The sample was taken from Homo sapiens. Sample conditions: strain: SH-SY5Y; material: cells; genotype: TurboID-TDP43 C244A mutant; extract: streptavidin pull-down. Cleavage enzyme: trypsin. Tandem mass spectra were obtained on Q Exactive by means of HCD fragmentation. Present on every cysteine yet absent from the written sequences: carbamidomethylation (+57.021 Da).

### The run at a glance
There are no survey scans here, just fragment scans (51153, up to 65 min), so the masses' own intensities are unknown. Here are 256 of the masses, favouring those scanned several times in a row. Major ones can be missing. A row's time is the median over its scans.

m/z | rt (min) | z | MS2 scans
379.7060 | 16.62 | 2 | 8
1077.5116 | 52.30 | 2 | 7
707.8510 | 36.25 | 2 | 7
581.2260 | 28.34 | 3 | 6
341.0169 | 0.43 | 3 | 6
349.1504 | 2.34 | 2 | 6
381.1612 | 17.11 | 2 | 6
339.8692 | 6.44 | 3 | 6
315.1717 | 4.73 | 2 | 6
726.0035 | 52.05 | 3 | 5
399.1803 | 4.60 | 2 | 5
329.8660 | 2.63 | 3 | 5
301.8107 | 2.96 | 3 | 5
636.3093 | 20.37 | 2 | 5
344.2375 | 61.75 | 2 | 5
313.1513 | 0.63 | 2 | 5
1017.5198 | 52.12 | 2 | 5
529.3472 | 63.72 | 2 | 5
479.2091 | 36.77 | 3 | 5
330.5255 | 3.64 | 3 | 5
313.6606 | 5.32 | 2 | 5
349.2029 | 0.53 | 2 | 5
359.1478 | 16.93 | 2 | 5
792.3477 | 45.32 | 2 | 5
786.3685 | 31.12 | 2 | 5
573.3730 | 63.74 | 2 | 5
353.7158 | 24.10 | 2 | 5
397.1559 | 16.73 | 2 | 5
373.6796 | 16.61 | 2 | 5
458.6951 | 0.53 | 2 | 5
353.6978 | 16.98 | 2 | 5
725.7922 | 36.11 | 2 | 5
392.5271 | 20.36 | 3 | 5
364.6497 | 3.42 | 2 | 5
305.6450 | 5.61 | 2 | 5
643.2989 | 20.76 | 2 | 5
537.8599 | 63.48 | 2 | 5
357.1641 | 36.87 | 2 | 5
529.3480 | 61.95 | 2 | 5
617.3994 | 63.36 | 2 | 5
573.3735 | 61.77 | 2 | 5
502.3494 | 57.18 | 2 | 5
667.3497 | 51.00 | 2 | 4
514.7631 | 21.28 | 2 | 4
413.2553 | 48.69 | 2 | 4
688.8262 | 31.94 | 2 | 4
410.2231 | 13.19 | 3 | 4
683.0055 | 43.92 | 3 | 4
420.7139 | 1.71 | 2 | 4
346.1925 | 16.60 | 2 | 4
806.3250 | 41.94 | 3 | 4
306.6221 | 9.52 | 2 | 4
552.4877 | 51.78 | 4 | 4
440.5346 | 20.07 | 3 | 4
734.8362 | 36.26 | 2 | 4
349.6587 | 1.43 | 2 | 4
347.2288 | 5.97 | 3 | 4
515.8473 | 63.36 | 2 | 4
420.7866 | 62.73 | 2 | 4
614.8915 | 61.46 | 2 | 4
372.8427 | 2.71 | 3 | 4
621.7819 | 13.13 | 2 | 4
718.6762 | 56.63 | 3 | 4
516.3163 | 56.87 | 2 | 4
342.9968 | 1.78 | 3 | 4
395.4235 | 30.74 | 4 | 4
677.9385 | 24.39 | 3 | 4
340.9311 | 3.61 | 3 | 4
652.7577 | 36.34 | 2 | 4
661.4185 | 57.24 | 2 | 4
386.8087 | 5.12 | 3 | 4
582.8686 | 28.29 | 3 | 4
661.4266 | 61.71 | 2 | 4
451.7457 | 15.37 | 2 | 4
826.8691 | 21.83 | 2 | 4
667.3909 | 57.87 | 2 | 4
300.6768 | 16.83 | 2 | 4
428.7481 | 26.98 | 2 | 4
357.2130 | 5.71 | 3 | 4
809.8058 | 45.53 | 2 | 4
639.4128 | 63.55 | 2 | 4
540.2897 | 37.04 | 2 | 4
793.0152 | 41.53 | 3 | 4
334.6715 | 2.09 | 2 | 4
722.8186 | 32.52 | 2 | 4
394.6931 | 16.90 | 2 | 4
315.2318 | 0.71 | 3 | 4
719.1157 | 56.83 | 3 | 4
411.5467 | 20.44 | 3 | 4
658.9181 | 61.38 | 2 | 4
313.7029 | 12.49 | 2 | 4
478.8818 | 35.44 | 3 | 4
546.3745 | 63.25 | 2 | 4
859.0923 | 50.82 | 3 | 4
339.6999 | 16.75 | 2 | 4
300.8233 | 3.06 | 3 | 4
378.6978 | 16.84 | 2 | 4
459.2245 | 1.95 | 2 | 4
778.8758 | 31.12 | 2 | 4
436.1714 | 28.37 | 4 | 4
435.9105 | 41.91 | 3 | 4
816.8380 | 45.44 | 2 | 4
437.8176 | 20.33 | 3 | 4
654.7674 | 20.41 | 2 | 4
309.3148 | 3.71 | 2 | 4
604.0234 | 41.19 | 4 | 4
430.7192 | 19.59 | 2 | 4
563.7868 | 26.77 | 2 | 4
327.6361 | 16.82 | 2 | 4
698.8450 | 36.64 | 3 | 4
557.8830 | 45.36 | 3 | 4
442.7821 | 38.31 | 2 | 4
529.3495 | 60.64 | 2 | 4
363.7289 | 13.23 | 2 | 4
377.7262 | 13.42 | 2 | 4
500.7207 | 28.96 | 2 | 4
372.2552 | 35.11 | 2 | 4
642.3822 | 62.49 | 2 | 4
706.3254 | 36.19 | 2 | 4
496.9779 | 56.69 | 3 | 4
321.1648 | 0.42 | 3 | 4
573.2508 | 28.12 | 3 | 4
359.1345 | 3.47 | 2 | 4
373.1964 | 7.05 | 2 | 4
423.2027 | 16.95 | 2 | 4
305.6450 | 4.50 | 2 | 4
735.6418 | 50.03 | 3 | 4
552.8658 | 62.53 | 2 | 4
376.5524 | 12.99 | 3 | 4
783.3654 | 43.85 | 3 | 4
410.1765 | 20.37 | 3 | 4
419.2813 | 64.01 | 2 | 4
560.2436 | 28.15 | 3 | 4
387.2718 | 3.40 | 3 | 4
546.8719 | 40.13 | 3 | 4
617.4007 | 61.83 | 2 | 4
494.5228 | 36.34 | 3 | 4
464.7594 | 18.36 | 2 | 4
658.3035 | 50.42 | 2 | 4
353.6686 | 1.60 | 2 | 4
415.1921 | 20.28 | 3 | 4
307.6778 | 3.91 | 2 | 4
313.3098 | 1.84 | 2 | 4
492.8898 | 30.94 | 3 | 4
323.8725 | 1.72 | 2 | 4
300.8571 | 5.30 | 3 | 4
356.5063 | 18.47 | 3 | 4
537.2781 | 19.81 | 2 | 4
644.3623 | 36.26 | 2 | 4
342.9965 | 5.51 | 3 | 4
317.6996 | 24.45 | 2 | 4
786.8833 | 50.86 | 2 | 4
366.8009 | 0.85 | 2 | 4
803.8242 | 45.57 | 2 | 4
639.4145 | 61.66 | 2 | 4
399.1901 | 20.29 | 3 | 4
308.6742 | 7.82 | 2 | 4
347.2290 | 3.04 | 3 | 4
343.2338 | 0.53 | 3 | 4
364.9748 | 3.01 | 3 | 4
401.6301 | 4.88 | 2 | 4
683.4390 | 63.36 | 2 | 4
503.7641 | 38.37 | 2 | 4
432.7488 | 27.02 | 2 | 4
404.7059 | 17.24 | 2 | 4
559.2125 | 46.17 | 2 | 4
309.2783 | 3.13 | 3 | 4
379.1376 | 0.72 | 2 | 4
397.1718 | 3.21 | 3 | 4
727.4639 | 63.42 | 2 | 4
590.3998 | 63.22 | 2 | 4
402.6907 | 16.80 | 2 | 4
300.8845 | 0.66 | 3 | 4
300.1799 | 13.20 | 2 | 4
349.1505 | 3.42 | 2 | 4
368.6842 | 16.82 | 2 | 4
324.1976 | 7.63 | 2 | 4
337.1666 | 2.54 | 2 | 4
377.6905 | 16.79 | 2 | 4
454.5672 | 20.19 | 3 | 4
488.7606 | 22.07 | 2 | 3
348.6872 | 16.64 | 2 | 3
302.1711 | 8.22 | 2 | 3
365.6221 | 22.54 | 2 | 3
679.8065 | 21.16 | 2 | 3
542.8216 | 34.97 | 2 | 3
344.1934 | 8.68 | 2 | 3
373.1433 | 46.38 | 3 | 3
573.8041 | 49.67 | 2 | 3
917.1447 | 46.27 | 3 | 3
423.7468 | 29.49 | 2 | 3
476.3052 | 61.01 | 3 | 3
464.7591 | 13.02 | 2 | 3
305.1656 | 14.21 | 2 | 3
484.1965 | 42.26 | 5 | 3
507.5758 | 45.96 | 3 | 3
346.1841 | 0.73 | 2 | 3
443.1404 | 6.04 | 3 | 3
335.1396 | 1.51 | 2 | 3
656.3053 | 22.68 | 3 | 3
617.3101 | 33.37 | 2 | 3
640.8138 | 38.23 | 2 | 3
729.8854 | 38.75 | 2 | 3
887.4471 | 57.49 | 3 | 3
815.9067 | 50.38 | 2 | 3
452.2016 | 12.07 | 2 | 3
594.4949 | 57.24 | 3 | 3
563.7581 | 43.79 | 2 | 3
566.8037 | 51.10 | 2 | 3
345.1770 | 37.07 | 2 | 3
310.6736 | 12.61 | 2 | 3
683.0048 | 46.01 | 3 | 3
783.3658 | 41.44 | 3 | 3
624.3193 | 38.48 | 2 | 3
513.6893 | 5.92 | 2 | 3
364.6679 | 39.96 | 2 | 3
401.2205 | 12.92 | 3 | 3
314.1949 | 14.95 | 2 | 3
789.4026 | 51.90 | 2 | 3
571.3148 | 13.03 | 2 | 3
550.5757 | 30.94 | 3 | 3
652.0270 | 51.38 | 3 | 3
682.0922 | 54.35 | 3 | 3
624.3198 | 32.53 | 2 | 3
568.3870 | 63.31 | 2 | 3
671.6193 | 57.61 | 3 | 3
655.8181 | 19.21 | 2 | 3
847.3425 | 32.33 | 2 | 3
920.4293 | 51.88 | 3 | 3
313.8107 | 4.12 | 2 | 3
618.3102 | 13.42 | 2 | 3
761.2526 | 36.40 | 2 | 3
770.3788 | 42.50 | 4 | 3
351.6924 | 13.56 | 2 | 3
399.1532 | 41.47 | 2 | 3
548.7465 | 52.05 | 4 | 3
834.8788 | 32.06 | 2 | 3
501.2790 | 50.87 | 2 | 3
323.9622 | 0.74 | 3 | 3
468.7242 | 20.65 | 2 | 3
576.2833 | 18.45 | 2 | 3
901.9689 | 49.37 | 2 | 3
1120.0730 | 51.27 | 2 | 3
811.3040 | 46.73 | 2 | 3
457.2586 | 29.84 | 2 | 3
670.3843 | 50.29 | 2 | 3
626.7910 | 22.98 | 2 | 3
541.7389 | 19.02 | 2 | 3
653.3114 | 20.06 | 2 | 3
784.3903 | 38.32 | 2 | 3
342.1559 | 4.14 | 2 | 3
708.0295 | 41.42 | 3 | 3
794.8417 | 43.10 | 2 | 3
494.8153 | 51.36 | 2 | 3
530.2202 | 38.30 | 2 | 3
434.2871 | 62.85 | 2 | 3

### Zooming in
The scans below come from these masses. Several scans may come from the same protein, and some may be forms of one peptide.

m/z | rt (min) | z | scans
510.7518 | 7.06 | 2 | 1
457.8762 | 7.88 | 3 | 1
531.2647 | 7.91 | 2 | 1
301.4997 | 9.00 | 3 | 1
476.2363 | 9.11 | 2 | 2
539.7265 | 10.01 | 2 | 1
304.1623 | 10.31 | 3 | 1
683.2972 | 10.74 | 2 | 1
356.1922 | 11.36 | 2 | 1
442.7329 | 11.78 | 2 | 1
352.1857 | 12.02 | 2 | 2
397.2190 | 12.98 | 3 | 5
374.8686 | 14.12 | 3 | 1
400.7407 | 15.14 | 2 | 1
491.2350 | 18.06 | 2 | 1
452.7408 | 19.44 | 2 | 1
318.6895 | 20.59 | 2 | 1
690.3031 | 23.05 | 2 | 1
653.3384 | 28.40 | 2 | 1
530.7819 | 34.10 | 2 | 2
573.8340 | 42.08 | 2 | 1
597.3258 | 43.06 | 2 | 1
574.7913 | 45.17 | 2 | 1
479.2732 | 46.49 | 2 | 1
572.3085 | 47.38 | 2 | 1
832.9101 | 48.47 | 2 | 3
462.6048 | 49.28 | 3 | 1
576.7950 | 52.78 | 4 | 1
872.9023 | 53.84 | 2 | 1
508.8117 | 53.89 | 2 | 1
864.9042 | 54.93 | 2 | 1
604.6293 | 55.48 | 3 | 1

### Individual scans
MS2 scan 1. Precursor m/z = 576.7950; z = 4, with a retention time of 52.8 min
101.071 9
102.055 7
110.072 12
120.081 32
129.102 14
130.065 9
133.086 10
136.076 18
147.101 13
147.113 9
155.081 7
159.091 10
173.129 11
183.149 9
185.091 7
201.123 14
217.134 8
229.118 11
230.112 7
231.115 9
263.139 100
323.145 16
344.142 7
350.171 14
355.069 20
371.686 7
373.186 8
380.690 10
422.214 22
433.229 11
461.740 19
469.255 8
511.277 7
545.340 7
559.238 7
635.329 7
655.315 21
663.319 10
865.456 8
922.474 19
Sequences that fit:
#1 GQHVPGSPFQFTVGPLGEGGAHK: 0.99
Protein: Filamin-A (FLNA, P21333) (or a close relative)
Annotation:
Imm-F 120.081
b4 422.214
y7 655.315
y10++ 461.740
y10 922.474
b3 323.145
y1-H2O 129.102
Imm-H 110.072
y9++ 433.229
b8++ 380.690
b7 663.319
y1 147.113
Imm-Q 101.071
int. PFQ 373.186
y9 865.456
y5 469.255
b8-H2O++ 371.686
Imm-E 102.055
y13++ 635.329
y11++ 511.277

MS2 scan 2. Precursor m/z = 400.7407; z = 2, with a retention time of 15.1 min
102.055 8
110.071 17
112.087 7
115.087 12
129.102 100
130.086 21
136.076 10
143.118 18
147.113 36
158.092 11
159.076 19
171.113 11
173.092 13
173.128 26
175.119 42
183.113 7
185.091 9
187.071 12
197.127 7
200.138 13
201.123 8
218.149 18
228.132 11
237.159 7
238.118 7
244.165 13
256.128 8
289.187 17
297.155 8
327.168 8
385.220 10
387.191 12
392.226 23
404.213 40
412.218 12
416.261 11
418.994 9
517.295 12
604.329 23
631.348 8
Sequences that fit:
#1 RLDLAGR: 0.55
#2 RLDIAGR: 0.10
#3 RIDIAGR: 0.10
I/L variants: identical fragment masses.
Protein: Actin, cytoplasmic 2 (ACTG1, P63261) (or a close relative), if the peptide is right
Annotation for the first candidate:
y1 175.119
p-NH3++ 392.226
y4 416.261
y1-NH3 158.092
b3 385.220
Imm-R-NH3 112.087

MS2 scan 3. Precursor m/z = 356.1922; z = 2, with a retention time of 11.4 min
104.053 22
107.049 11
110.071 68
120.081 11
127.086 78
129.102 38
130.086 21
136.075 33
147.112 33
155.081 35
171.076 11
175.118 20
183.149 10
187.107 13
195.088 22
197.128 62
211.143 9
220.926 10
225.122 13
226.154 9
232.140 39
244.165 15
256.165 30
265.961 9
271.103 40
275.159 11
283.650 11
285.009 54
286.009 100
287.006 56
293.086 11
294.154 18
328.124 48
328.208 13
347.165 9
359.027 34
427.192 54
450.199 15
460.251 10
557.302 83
Sequences that fit:
#1 GPPLDGR: 0.98
Protein: Cleavage stimulation factor subunit 2 (CSTF2, P33240)
Annotation:
y5 557.302
a2 127.086
y2 232.140
b2 155.081
y1 175.118
y4 460.251
y3 347.165

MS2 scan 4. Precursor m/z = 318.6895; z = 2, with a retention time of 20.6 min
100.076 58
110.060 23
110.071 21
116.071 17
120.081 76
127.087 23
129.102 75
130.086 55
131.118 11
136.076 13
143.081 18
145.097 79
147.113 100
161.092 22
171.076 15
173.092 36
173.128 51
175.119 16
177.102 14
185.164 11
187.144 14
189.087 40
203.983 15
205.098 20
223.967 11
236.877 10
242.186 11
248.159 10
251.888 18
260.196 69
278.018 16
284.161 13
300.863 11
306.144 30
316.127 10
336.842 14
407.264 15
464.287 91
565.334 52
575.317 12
Sequences that fit: no confident match

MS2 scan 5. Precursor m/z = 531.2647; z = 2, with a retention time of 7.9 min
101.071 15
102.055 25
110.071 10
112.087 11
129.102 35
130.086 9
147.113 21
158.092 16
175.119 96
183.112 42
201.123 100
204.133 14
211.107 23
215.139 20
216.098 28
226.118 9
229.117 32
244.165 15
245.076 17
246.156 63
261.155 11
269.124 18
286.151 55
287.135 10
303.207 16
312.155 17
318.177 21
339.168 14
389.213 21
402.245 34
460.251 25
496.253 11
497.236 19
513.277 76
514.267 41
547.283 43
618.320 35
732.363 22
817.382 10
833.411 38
Sequences that fit:
#1 EVTNASAAGNK: 0.99
Protein: DNA polymerase delta subunit 3 (POLD3, Q15054)
Annotation:
a2 201.123
y6 547.283
y9 833.411
y7 618.320
y1-H2O 129.102
b2 229.117
int. TN 216.098
y5 460.251
a1 102.055
b2-H2O 211.107
y8 732.363
y1 147.113
y3 318.177
y4 389.213
b5-H2O 497.236
int. TNA-H2O 269.124
b3-H2O 312.155
y2 261.155
int. TNA 287.135
y1-NH3 130.086

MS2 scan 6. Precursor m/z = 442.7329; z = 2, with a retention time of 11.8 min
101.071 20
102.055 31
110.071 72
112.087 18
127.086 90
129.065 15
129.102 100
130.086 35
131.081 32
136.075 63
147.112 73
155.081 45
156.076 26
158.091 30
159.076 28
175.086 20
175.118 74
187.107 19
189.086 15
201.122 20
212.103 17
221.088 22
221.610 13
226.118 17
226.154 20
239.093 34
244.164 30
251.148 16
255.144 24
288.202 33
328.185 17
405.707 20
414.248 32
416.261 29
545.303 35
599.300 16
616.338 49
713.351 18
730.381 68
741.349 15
Sequences that fit:
#1 GPNAEQLR: 0.99
Protein: Serine/threonine-protein phosphatase 6 regulatory subunit 1 (PPP6R1, Q9UPN7)
Annotation:
a2 127.086
y1 175.118
y6 730.381
y5 616.338
b2 155.081
y4 545.303
y2 288.202
Imm-E 102.055
y1-NH3 158.091
y3 416.261
y7-NH3++ 405.707
Imm-Q 101.071
Imm-R-NH3 112.087
y6-NH3 713.351

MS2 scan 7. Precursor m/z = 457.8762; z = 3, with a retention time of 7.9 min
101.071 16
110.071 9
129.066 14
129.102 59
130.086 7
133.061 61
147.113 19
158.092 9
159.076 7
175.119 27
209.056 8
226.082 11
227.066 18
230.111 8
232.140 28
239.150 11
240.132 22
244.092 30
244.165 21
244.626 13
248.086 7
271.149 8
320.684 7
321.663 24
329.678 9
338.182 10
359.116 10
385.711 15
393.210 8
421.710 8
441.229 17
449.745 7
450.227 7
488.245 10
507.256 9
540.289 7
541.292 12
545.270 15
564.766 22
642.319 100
Sequences that fit:
#1 DQDDQKPGPSER: 0.99
Protein: Scaffold attachment factor B1 (SAFB, Q15424)
Annotation:
y6 642.319
b2 244.092
y1 175.119
y6++ 321.663
y10++ 564.766
b2-NH3 227.066
y8-NH3++ 441.229
Imm-Q 101.071
y5 545.270
y7++ 385.711
y4++ 244.626
b2-H2O 226.082
y4 488.245
b3 359.116
y1-NH3 158.092
y9++ 507.256
y8++ 449.745

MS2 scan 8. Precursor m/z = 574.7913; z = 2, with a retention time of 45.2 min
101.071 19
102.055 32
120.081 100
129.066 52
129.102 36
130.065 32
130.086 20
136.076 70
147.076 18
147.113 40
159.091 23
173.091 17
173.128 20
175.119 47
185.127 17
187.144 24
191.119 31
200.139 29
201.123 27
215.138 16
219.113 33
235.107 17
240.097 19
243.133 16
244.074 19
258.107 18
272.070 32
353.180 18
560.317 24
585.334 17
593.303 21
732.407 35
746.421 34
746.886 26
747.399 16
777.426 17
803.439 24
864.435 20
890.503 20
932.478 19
Sequences that fit:
#1 ECLSVWNIK: 0.90
Protein: Nucleolar protein 11 (NOL11, Q9H8H0)
Annotation:
y1 147.113
y1-H2O 129.102
y6 746.421
b2-H2O 272.070
a1 102.055
y4 560.317
Imm-W 159.091
y1-NH3 130.086

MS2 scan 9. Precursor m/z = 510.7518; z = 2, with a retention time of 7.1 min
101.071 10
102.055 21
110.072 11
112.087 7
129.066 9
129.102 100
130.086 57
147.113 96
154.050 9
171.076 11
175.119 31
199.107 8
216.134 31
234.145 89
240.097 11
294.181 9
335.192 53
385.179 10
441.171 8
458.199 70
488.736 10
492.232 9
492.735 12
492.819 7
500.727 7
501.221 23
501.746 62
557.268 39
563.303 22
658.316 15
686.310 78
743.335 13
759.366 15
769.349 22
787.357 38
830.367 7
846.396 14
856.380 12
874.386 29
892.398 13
Sequences that fit:
#1 RGEDVETSK: 0.99
Protein: Endothelial differentiation-related factor 1 (EDF1, O60869)
Annotation:
y1-H2O 129.102
y1 147.113
y2 234.145
b6 686.310
b4 458.199
p-H2O++ 501.746
y1-NH3 130.086
y3 335.192
b5 557.268
b7 787.357
y2-H2O 216.134
b8 874.386
b7-H2O 769.349
y5 563.303
Imm-E 102.055
a6 658.316
a7 759.366
a8 846.396
b8-H2O 856.380
b7-H2O++ 385.179
b4-NH3 441.171
Imm-R-NH3 112.087

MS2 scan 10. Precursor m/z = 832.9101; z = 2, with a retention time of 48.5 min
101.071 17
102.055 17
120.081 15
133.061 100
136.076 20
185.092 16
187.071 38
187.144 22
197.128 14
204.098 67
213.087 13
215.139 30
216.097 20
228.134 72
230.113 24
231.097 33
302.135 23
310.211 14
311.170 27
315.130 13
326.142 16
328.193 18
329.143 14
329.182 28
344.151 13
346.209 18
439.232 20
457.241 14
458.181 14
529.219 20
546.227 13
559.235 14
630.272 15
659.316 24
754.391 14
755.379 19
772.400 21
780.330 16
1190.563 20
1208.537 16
Sequences that fit:
#1 ITLETDEDMVTEIR: 0.60
Protein: Splicing factor 3B subunit 3 (SF3B3, Q15393), if the peptide is right
Annotation:
b2 215.139
a2 187.144
Imm-E 102.055
y10 1208.537
b3-H2O 310.211
b2-H2O 197.128

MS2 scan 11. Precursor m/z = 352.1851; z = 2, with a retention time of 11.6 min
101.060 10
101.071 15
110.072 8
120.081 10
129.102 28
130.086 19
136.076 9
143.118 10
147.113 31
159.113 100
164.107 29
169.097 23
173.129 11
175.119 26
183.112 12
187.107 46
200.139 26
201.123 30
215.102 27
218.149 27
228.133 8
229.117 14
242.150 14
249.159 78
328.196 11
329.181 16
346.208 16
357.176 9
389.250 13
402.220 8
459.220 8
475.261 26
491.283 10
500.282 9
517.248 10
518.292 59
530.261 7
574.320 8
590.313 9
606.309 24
Sequences that fit:
#1 VAAADEK: 0.35
#2 AGLDEAK: 0.25
More than one peptide fits the precursor and some of the fragments.
Protein: Serine/threonine-protein kinase TAO3 (TAOK3, Q9H2K8), if the peptide is right
Annotation for the first candidate:
y1 147.113
y1-H2O 129.102
y1-NH3 130.086
b3 242.150
a2 143.118

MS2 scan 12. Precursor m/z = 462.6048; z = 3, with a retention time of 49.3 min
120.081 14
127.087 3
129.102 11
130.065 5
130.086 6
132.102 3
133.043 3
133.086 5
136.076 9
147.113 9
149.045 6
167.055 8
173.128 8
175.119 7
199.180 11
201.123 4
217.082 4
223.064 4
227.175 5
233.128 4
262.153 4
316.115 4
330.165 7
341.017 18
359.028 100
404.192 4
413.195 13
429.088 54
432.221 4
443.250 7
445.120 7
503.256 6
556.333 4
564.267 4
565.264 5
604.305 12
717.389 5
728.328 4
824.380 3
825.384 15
Sequences that fit:
#1 IISELILTAQER: 0.90
Protein: Far upstream element-binding protein 3 (FUBP3, Q96I24)
Annotation:
y5 604.305
a2 199.180
y1 175.119
b4 443.250
y4 503.256
y6 717.389
b2 227.175
y3 432.221
b5 556.333

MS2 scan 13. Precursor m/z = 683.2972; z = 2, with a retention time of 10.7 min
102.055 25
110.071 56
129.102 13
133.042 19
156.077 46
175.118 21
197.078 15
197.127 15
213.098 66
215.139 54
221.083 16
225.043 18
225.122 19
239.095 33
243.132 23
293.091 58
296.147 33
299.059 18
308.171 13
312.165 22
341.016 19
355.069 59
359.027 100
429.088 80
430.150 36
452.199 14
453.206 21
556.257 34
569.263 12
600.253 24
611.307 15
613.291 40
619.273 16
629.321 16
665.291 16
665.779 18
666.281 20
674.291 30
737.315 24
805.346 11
Sequences that fit:
#1 ELEEQHGIHCN: 0.99
Protein: Transaldolase (TALDO1, P37837)
Annotation:
y2 293.091
Imm-H 110.071
a2 215.139
y3 430.150
p-H2O++ 674.291
a1 102.055
y5 600.253
y6 737.315
b2 243.132
b2-H2O 225.122
Imm-C(cam) 133.042
int. HGI 308.171
b7-H2O 805.346

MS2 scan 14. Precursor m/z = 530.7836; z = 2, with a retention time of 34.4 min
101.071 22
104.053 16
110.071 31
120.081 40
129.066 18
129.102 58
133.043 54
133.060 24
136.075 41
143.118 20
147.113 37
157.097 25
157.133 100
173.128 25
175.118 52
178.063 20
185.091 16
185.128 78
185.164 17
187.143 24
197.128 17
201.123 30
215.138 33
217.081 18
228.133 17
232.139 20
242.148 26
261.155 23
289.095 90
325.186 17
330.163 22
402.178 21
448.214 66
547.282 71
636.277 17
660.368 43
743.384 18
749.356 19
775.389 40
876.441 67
Sequences that fit:
#1 ALTDLVSEGR: 0.99
Protein: Insulin receptor substrate 2 (IRS2, Q9Y4H2)
Annotation:
a2 157.133
b2 185.128
y5 547.282
y8 876.441
y4 448.214
y1 175.118
y6 660.368
y7 775.389
int. LTD 330.163
y2 232.139

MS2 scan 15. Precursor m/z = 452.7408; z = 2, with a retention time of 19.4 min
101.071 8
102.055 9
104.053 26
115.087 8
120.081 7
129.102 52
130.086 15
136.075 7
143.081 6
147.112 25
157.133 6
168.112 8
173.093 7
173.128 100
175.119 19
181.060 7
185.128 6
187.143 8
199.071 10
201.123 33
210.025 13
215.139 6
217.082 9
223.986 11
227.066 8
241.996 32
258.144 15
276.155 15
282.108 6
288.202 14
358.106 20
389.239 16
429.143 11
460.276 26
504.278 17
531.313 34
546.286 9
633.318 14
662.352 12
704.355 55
Sequences that fit:
#1 SLAESELR: 0.85
Protein: AMP deaminase 2 (AMPD2, Q01433)
Annotation:
a2 173.128
y6 704.355
b2 201.123
y1 175.119
y4 504.278
y5 633.318
y2 288.202
Imm-E 102.055

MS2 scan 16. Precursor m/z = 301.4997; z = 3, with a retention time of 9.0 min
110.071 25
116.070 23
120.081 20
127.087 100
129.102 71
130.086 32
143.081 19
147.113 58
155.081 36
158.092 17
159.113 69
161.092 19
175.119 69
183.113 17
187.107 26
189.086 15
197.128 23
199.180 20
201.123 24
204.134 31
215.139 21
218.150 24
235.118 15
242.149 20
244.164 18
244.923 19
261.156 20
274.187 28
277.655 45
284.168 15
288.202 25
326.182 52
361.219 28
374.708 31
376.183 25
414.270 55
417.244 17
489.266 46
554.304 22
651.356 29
Sequences that fit:
#1 GPPPHELR: 0.99
Protein: Cleavage stimulation factor subunit 2 (CSTF2, P33240)
Annotation:
a2 127.087
y1 175.119
y5++ 326.182
y4++ 277.655
b2 155.081
y6++ 374.708
y5 651.356
Imm-H 110.071
y2 288.202
y4 554.304
y3 417.244
y1-NH3 158.092

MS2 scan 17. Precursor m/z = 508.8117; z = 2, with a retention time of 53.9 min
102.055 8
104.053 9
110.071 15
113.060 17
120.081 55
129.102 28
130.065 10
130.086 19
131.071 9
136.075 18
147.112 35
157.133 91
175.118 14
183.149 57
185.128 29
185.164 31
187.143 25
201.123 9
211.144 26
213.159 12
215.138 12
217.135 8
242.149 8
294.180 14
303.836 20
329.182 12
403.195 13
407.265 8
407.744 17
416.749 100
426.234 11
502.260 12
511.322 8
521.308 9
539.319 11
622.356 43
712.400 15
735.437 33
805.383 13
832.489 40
Sequences that fit:
#1 ALPLTNLFK: 0.99
Protein: Exportin-2 (CSE1L, P55060)
Annotation:
y7++ 416.749
a2 157.133
int. LP-CO 183.149
Imm-F 120.081
y5 622.356
y7 832.489
y1 147.112
y6 735.437
b2 185.128
y1-H2O 129.102
int. LP 211.144
int. LT-CO 187.143
y1-NH3 130.086
y7-H2O++ 407.744
y2 294.180
int. LTN 329.182
int. LT 215.138
int. PLTNL 539.319
int. PLTN 426.234
y4 521.308
y3 407.265

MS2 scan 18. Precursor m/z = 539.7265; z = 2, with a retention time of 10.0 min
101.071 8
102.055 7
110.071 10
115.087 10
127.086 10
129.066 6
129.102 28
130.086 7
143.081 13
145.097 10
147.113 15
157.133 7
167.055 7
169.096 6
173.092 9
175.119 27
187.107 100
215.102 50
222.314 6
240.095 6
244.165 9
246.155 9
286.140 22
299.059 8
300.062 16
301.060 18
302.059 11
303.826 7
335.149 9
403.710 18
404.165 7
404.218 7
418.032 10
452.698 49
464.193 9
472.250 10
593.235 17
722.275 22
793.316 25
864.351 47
Sequences that fit:
#1 DVAAEEECR: 0.99
Protein: Zinc finger CCCH domain-containing protein 7A (ZC3H7A, Q8IWR0)
Annotation:
a2 187.107
b2 215.102
y7 864.351
y1 175.119
y6 793.316
b3 286.140
y5 722.275
y4 593.235
int. AA 143.081
int. AA-CO 115.087
y2 335.149
y3 464.193
Imm-E 102.055

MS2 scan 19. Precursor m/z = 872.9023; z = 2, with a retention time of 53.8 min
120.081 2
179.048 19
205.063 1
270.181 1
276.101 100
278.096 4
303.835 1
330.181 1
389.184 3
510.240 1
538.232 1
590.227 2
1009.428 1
Sequences that fit:
#1 GM(ox)YGIENEVFLSLPC: 0.90
Protein: L-lactate dehydrogenase B chain (LDHB, P07195)
Annotation:
y2 276.101
y1 179.048
y3 389.184
Imm-F 120.081
b2 205.063
b5 538.232
b9 1009.428
a5 510.240

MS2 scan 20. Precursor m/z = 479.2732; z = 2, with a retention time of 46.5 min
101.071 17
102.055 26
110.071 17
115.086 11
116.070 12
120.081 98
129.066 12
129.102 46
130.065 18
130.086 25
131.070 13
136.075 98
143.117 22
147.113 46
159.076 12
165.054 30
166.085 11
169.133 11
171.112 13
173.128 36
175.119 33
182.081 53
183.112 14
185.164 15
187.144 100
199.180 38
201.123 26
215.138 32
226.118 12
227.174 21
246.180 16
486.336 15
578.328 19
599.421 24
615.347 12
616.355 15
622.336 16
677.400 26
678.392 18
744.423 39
Sequences that fit:
#1 VPPNGLVVY: 0.70
Protein: Eukaryotic peptide chain release factor subunit 1 (ETF1, P62495), if the peptide is right
Annotation:
Imm-Y 136.075
y1 182.081
b7 677.400
b6 578.328
a2 169.133

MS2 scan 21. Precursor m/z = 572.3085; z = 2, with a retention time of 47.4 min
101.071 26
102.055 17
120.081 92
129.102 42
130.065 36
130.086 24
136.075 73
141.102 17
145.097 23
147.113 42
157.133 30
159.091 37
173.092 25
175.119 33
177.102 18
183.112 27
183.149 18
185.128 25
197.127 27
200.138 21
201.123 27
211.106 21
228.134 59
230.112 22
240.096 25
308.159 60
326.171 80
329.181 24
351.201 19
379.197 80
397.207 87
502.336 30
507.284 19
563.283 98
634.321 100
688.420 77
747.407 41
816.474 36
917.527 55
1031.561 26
Sequences that fit:
#1 EIT(-h2o)ALAPSTMK: 0.50
#2 E(-h2o)ITALAPSTMK: 0.40
The fragments leave the site open.
Protein: Actin, cytoplasmic 2 (ACTG1, P63261) (or a close relative)
Annotation for the first candidate:
y6 634.321
y5 563.283
b4 397.207
b3 326.171
y3 379.197
b3-H2O 308.159
y1 147.113
y1-H2O 129.102
y7 747.407
y1-NH3 130.086
a1 102.055

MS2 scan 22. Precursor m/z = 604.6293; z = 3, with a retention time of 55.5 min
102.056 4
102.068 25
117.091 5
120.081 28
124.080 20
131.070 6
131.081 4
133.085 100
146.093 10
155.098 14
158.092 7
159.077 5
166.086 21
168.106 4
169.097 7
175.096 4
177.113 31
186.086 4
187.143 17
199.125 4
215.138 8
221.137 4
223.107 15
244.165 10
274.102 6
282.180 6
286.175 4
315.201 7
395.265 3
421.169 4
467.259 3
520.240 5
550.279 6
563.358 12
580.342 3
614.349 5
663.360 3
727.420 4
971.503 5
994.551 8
Sequences that fit:
#1 SADFVVEAIGDDVGTLGF: 0.90
Protein: Filamin-A (FLNA, P21333)
Annotation:
Imm-F 120.081
y1 166.086
y2 223.107
b3 274.102
b5 520.240
b2 159.077
a2 131.081
Imm-E 102.056
b4 421.169

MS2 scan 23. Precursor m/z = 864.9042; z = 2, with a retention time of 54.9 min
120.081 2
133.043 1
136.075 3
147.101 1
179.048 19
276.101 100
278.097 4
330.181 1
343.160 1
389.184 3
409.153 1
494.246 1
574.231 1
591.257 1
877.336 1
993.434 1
Against scan 19, this peptide measures about 16.00 Da lighter. Shared peaks include scan 19's y1, y2 and y3. Moved by the same mass: scan 19's b9 to 993.434.
Sequences that fit:
#1 GMYGIENEVFLSLPC: 0.90
Protein: L-lactate dehydrogenase B chain (LDHB, P07195)
Annotation:
y2 276.101
y1 179.048
y3 389.184
Imm-Y 136.075
Imm-F 120.081
int. NEV 343.160
b8-NH3 877.336
b9 993.434
Imm-C(cam) 133.043
b4 409.153

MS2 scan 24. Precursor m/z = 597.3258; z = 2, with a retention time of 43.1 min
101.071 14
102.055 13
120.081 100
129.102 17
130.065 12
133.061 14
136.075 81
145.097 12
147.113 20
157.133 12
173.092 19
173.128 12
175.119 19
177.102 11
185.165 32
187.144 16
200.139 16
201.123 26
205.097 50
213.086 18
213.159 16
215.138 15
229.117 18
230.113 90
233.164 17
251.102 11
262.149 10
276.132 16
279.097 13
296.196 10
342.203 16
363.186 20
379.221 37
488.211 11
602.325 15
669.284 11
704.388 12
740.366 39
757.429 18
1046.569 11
Sequences that fit:
#1 FGATLEIVTDK: 0.99
Protein: Eukaryotic peptide chain release factor subunit 1 (ETF1, P62495)
Annotation:
Imm-F 120.081
int. GAT 230.113
b2 205.097
y3 363.186
y1 147.113
y1-H2O 129.102
int. EIV 342.203
b3 276.132
Imm-E 102.055
y6 704.388
y10 1046.569
a2 177.102

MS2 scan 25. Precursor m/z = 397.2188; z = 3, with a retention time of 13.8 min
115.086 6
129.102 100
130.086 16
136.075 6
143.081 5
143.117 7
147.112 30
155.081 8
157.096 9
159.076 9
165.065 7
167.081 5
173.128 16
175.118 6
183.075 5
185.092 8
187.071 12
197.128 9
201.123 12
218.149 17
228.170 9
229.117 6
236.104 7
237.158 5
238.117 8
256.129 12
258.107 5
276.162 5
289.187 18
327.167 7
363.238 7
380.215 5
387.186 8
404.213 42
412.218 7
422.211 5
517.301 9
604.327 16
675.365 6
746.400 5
Sequences that fit:
#1 VPFTDLLDAAK: 0.99
Protein: AMP deaminase 2 (AMPD2, Q01433)
Annotation:
y1-H2O 129.102
y4 404.213
y1 147.112
y3 289.187
y2 218.149
y1-NH3 130.086
y2-NH3 201.123
y5 517.301
b2 197.128
y4-NH3 387.186
int. DAA 258.107

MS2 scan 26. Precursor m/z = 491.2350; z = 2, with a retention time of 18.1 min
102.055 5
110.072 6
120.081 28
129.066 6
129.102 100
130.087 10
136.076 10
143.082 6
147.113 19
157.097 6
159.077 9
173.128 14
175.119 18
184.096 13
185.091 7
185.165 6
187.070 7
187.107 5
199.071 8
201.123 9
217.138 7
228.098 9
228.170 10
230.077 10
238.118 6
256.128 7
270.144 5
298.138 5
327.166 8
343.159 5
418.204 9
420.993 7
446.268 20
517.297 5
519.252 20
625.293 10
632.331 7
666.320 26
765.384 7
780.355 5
Sequences that fit:
#1 ESVFTNER: 0.99
Protein: 18S rRNA (guanine-N(7))-methyltransferase (BUD23, O43709)
Annotation:
Imm-F 120.081
y5 666.320
y4 519.252
y1 175.119
y3 418.204
b2-H2O 199.071
y6 765.384
b3-H2O 298.138
a1 102.055

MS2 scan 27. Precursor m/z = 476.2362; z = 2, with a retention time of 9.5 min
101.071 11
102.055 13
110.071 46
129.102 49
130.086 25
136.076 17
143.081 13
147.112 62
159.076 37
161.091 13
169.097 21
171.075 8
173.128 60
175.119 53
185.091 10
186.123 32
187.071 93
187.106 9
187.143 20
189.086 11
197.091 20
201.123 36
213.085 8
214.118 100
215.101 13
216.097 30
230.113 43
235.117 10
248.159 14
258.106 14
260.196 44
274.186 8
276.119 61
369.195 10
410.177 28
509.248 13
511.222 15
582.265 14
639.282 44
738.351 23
Sequences that fit:
#1 VNVGAGSHPN: 0.99
Protein: Filamin-A (FLNA, P21333)
Annotation:
b2 214.118
Imm-H 110.071
y7 639.282
y2 230.113
a2 186.123
int. AGS 216.097
y8 738.351
b2-NH3 197.091
y5 511.222
y6 582.265
y2-NH3 213.085

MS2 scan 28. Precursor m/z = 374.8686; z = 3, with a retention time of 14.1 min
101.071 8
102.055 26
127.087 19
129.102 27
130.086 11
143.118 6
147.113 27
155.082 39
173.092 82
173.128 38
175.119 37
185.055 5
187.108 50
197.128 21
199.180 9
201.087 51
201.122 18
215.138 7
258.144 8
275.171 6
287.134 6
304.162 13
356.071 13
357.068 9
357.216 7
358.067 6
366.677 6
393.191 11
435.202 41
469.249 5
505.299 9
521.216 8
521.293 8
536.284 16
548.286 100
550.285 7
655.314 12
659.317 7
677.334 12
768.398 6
Against scan 1, the neutral mass is about 1181.57 Da lighter. Recurring here: scan 1's y1, y5 and y7.
Sequences that fit:
#1 TVGPLGEGGAHK: 0.95
Protein: Filamin-A (FLNA, P21333) (or a close relative)
Annotation:
a2 173.128
y1 147.113
y1-H2O 129.102
Imm-E 102.055
b2 201.122
y7 655.314
y1-NH3 130.086
b3 258.144
b9 768.398
y5 469.249

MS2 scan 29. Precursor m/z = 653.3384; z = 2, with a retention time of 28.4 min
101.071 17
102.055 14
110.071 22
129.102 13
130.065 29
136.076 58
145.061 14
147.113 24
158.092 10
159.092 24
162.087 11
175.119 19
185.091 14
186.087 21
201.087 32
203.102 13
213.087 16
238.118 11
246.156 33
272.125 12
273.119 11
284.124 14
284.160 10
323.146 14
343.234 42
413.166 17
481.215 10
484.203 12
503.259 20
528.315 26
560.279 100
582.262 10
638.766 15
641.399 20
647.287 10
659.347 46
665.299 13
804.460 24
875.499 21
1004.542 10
Sequences that fit:
#1 ETAEAYLGQPVK: 0.99
Protein: Heat shock 70 kDa protein 6 (HSPA6, P17066) (or a close relative)
Annotation:
Imm-Y 136.076
y3 343.234
y5 528.315
y7 804.460
y1 147.113
y8 875.499
y6 641.399
Imm-Q 101.071
b4-H2O 413.166
b2-H2O 213.087
a1 102.055
b3-H2O 284.124
a2 203.102
y1-H2O 129.102
int. AEA 272.125
b5-H2O 484.203
y9 1004.542

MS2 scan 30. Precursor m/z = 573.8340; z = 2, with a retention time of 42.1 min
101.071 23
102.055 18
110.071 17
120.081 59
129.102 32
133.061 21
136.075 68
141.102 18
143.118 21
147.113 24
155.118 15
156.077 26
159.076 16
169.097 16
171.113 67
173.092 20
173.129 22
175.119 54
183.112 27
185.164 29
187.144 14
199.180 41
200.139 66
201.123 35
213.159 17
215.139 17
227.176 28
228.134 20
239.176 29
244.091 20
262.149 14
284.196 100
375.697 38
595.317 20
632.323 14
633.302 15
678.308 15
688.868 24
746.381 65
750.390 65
Sequences that fit:
#1 VALLPAGGALQH: 0.45
Protein: Insulin receptor substrate 2 (IRS2, Q9Y4H2), if the peptide is right
Annotation:
b3 284.196
b2 171.113
y8 750.390
y8++ 375.697
y1 156.077
Imm-Q 101.071
a2 143.118
Imm-H 110.071

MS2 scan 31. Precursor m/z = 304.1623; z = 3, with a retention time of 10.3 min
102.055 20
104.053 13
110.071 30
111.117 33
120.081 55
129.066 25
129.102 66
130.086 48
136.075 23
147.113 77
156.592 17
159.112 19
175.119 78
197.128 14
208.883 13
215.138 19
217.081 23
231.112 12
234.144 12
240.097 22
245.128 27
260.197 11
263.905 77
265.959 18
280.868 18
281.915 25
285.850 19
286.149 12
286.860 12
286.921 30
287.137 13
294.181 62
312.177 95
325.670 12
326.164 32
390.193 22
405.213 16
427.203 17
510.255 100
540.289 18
Sequences that fit:
#1 LEQLDHR: 0.95
Protein: Isoform 2 of Negative elongation factor B (NELFB, Q8WX92-2) (or a close relative)
Annotation:
y2 312.177
y1 175.119
y5-NH3++ 326.164
Imm-H 110.071
y6-H2O++ 390.193
Imm-E 102.055
a2 215.138
y4 540.289
y3 427.203
y2++ 156.592
y5-H2O++ 325.670

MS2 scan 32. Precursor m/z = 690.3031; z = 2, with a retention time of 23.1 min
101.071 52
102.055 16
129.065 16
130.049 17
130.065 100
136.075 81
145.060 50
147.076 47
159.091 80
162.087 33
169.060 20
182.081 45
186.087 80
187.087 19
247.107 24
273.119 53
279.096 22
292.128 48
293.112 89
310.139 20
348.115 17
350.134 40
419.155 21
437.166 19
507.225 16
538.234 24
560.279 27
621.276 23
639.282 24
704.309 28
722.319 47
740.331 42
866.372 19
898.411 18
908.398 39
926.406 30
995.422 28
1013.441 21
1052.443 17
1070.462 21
Sequences that fit: no confident match

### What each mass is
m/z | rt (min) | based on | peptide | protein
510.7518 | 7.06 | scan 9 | RGEDVETSK | EDF1
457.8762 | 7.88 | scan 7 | DQDDQKPGPSER | SAFB
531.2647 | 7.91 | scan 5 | EVTNASAAGNK | POLD3
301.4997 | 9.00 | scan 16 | GPPPHELR | CSTF2
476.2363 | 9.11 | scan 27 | VNVGAGSHPN | FLNA
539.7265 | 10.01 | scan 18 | DVAAEEECR | ZC3H7A
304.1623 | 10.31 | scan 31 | LEQLDHR | NELFB (or a close relative)
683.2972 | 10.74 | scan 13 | ELEEQHGIHCN | TALDO1
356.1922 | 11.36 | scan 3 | GPPLDGR | CSTF2
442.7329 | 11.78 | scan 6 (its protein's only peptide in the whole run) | GPNAEQLR | PPP6R1 (rests on one peptide)
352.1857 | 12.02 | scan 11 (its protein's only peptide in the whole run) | VAAADEK (only a guess) | TAOK3, if the peptide is right (rests on one peptide)
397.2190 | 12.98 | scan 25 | VPFTDLLDAAK | AMPD2
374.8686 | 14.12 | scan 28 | TVGPLGEGGAHK | FLNA (or a close relative)
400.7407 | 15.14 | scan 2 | RLDLAGR (uncertain) | ACTG1 (or a close relative), if the peptide is right
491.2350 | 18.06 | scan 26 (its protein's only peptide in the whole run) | ESVFTNER | BUD23 (rests on one peptide)
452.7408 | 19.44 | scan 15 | SLAESELR | AMPD2
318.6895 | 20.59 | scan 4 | unassigned | -
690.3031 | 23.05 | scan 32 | unassigned | -
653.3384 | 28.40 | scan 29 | ETAEAYLGQPVK | HSPA6 (or a close relative)
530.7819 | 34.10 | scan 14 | ALTDLVSEGR | IRS2
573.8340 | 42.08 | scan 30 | VALLPAGGALQH (only a guess) | IRS2, if the peptide is right
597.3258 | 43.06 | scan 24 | FGATLEIVTDK | ETF1
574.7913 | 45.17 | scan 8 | ECLSVWNIK | NOL11
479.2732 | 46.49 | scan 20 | VPPNGLVVY (uncertain) | ETF1, if the peptide is right
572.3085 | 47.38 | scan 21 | EIT(-h2o)ALAPSTMK (site uncertain) | ACTG1 (or a close relative)
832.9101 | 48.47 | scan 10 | ITLETDEDMVTEIR (uncertain) | SF3B3, if the peptide is right
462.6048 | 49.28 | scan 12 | IISELILTAQER | FUBP3
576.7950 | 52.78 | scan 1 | GQHVPGSPFQFTVGPLGEGGAHK | FLNA (or a close relative)
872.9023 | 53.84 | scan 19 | GM(ox)YGIENEVFLSLPC | LDHB
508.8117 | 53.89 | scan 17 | ALPLTNLFK | CSE1L
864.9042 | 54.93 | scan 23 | GMYGIENEVFLSLPC | LDHB
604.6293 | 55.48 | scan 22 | SADFVVEAIGDDVGTLGF | FLNA

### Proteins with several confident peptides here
- Scans 1, 22, 27 and 28: 4 peptides of Filamin-A (FLNA, P21333). These scans cover residues 594-611, 761-770 and 2218-2240 of its 2647 residues. 2 of the peptides could also come from a close relative.
- Scans 3 and 16: 2 peptides of Cleavage stimulation factor subunit 2 (CSTF2, P33240). These scans cover residues 366-373 and 396-402 of its 577 residues.
- Scans 15 and 25: 2 peptides of AMP deaminase 2 (AMPD2, Q01433). These scans cover residues 80-87 and 178-188 of its 825 residues.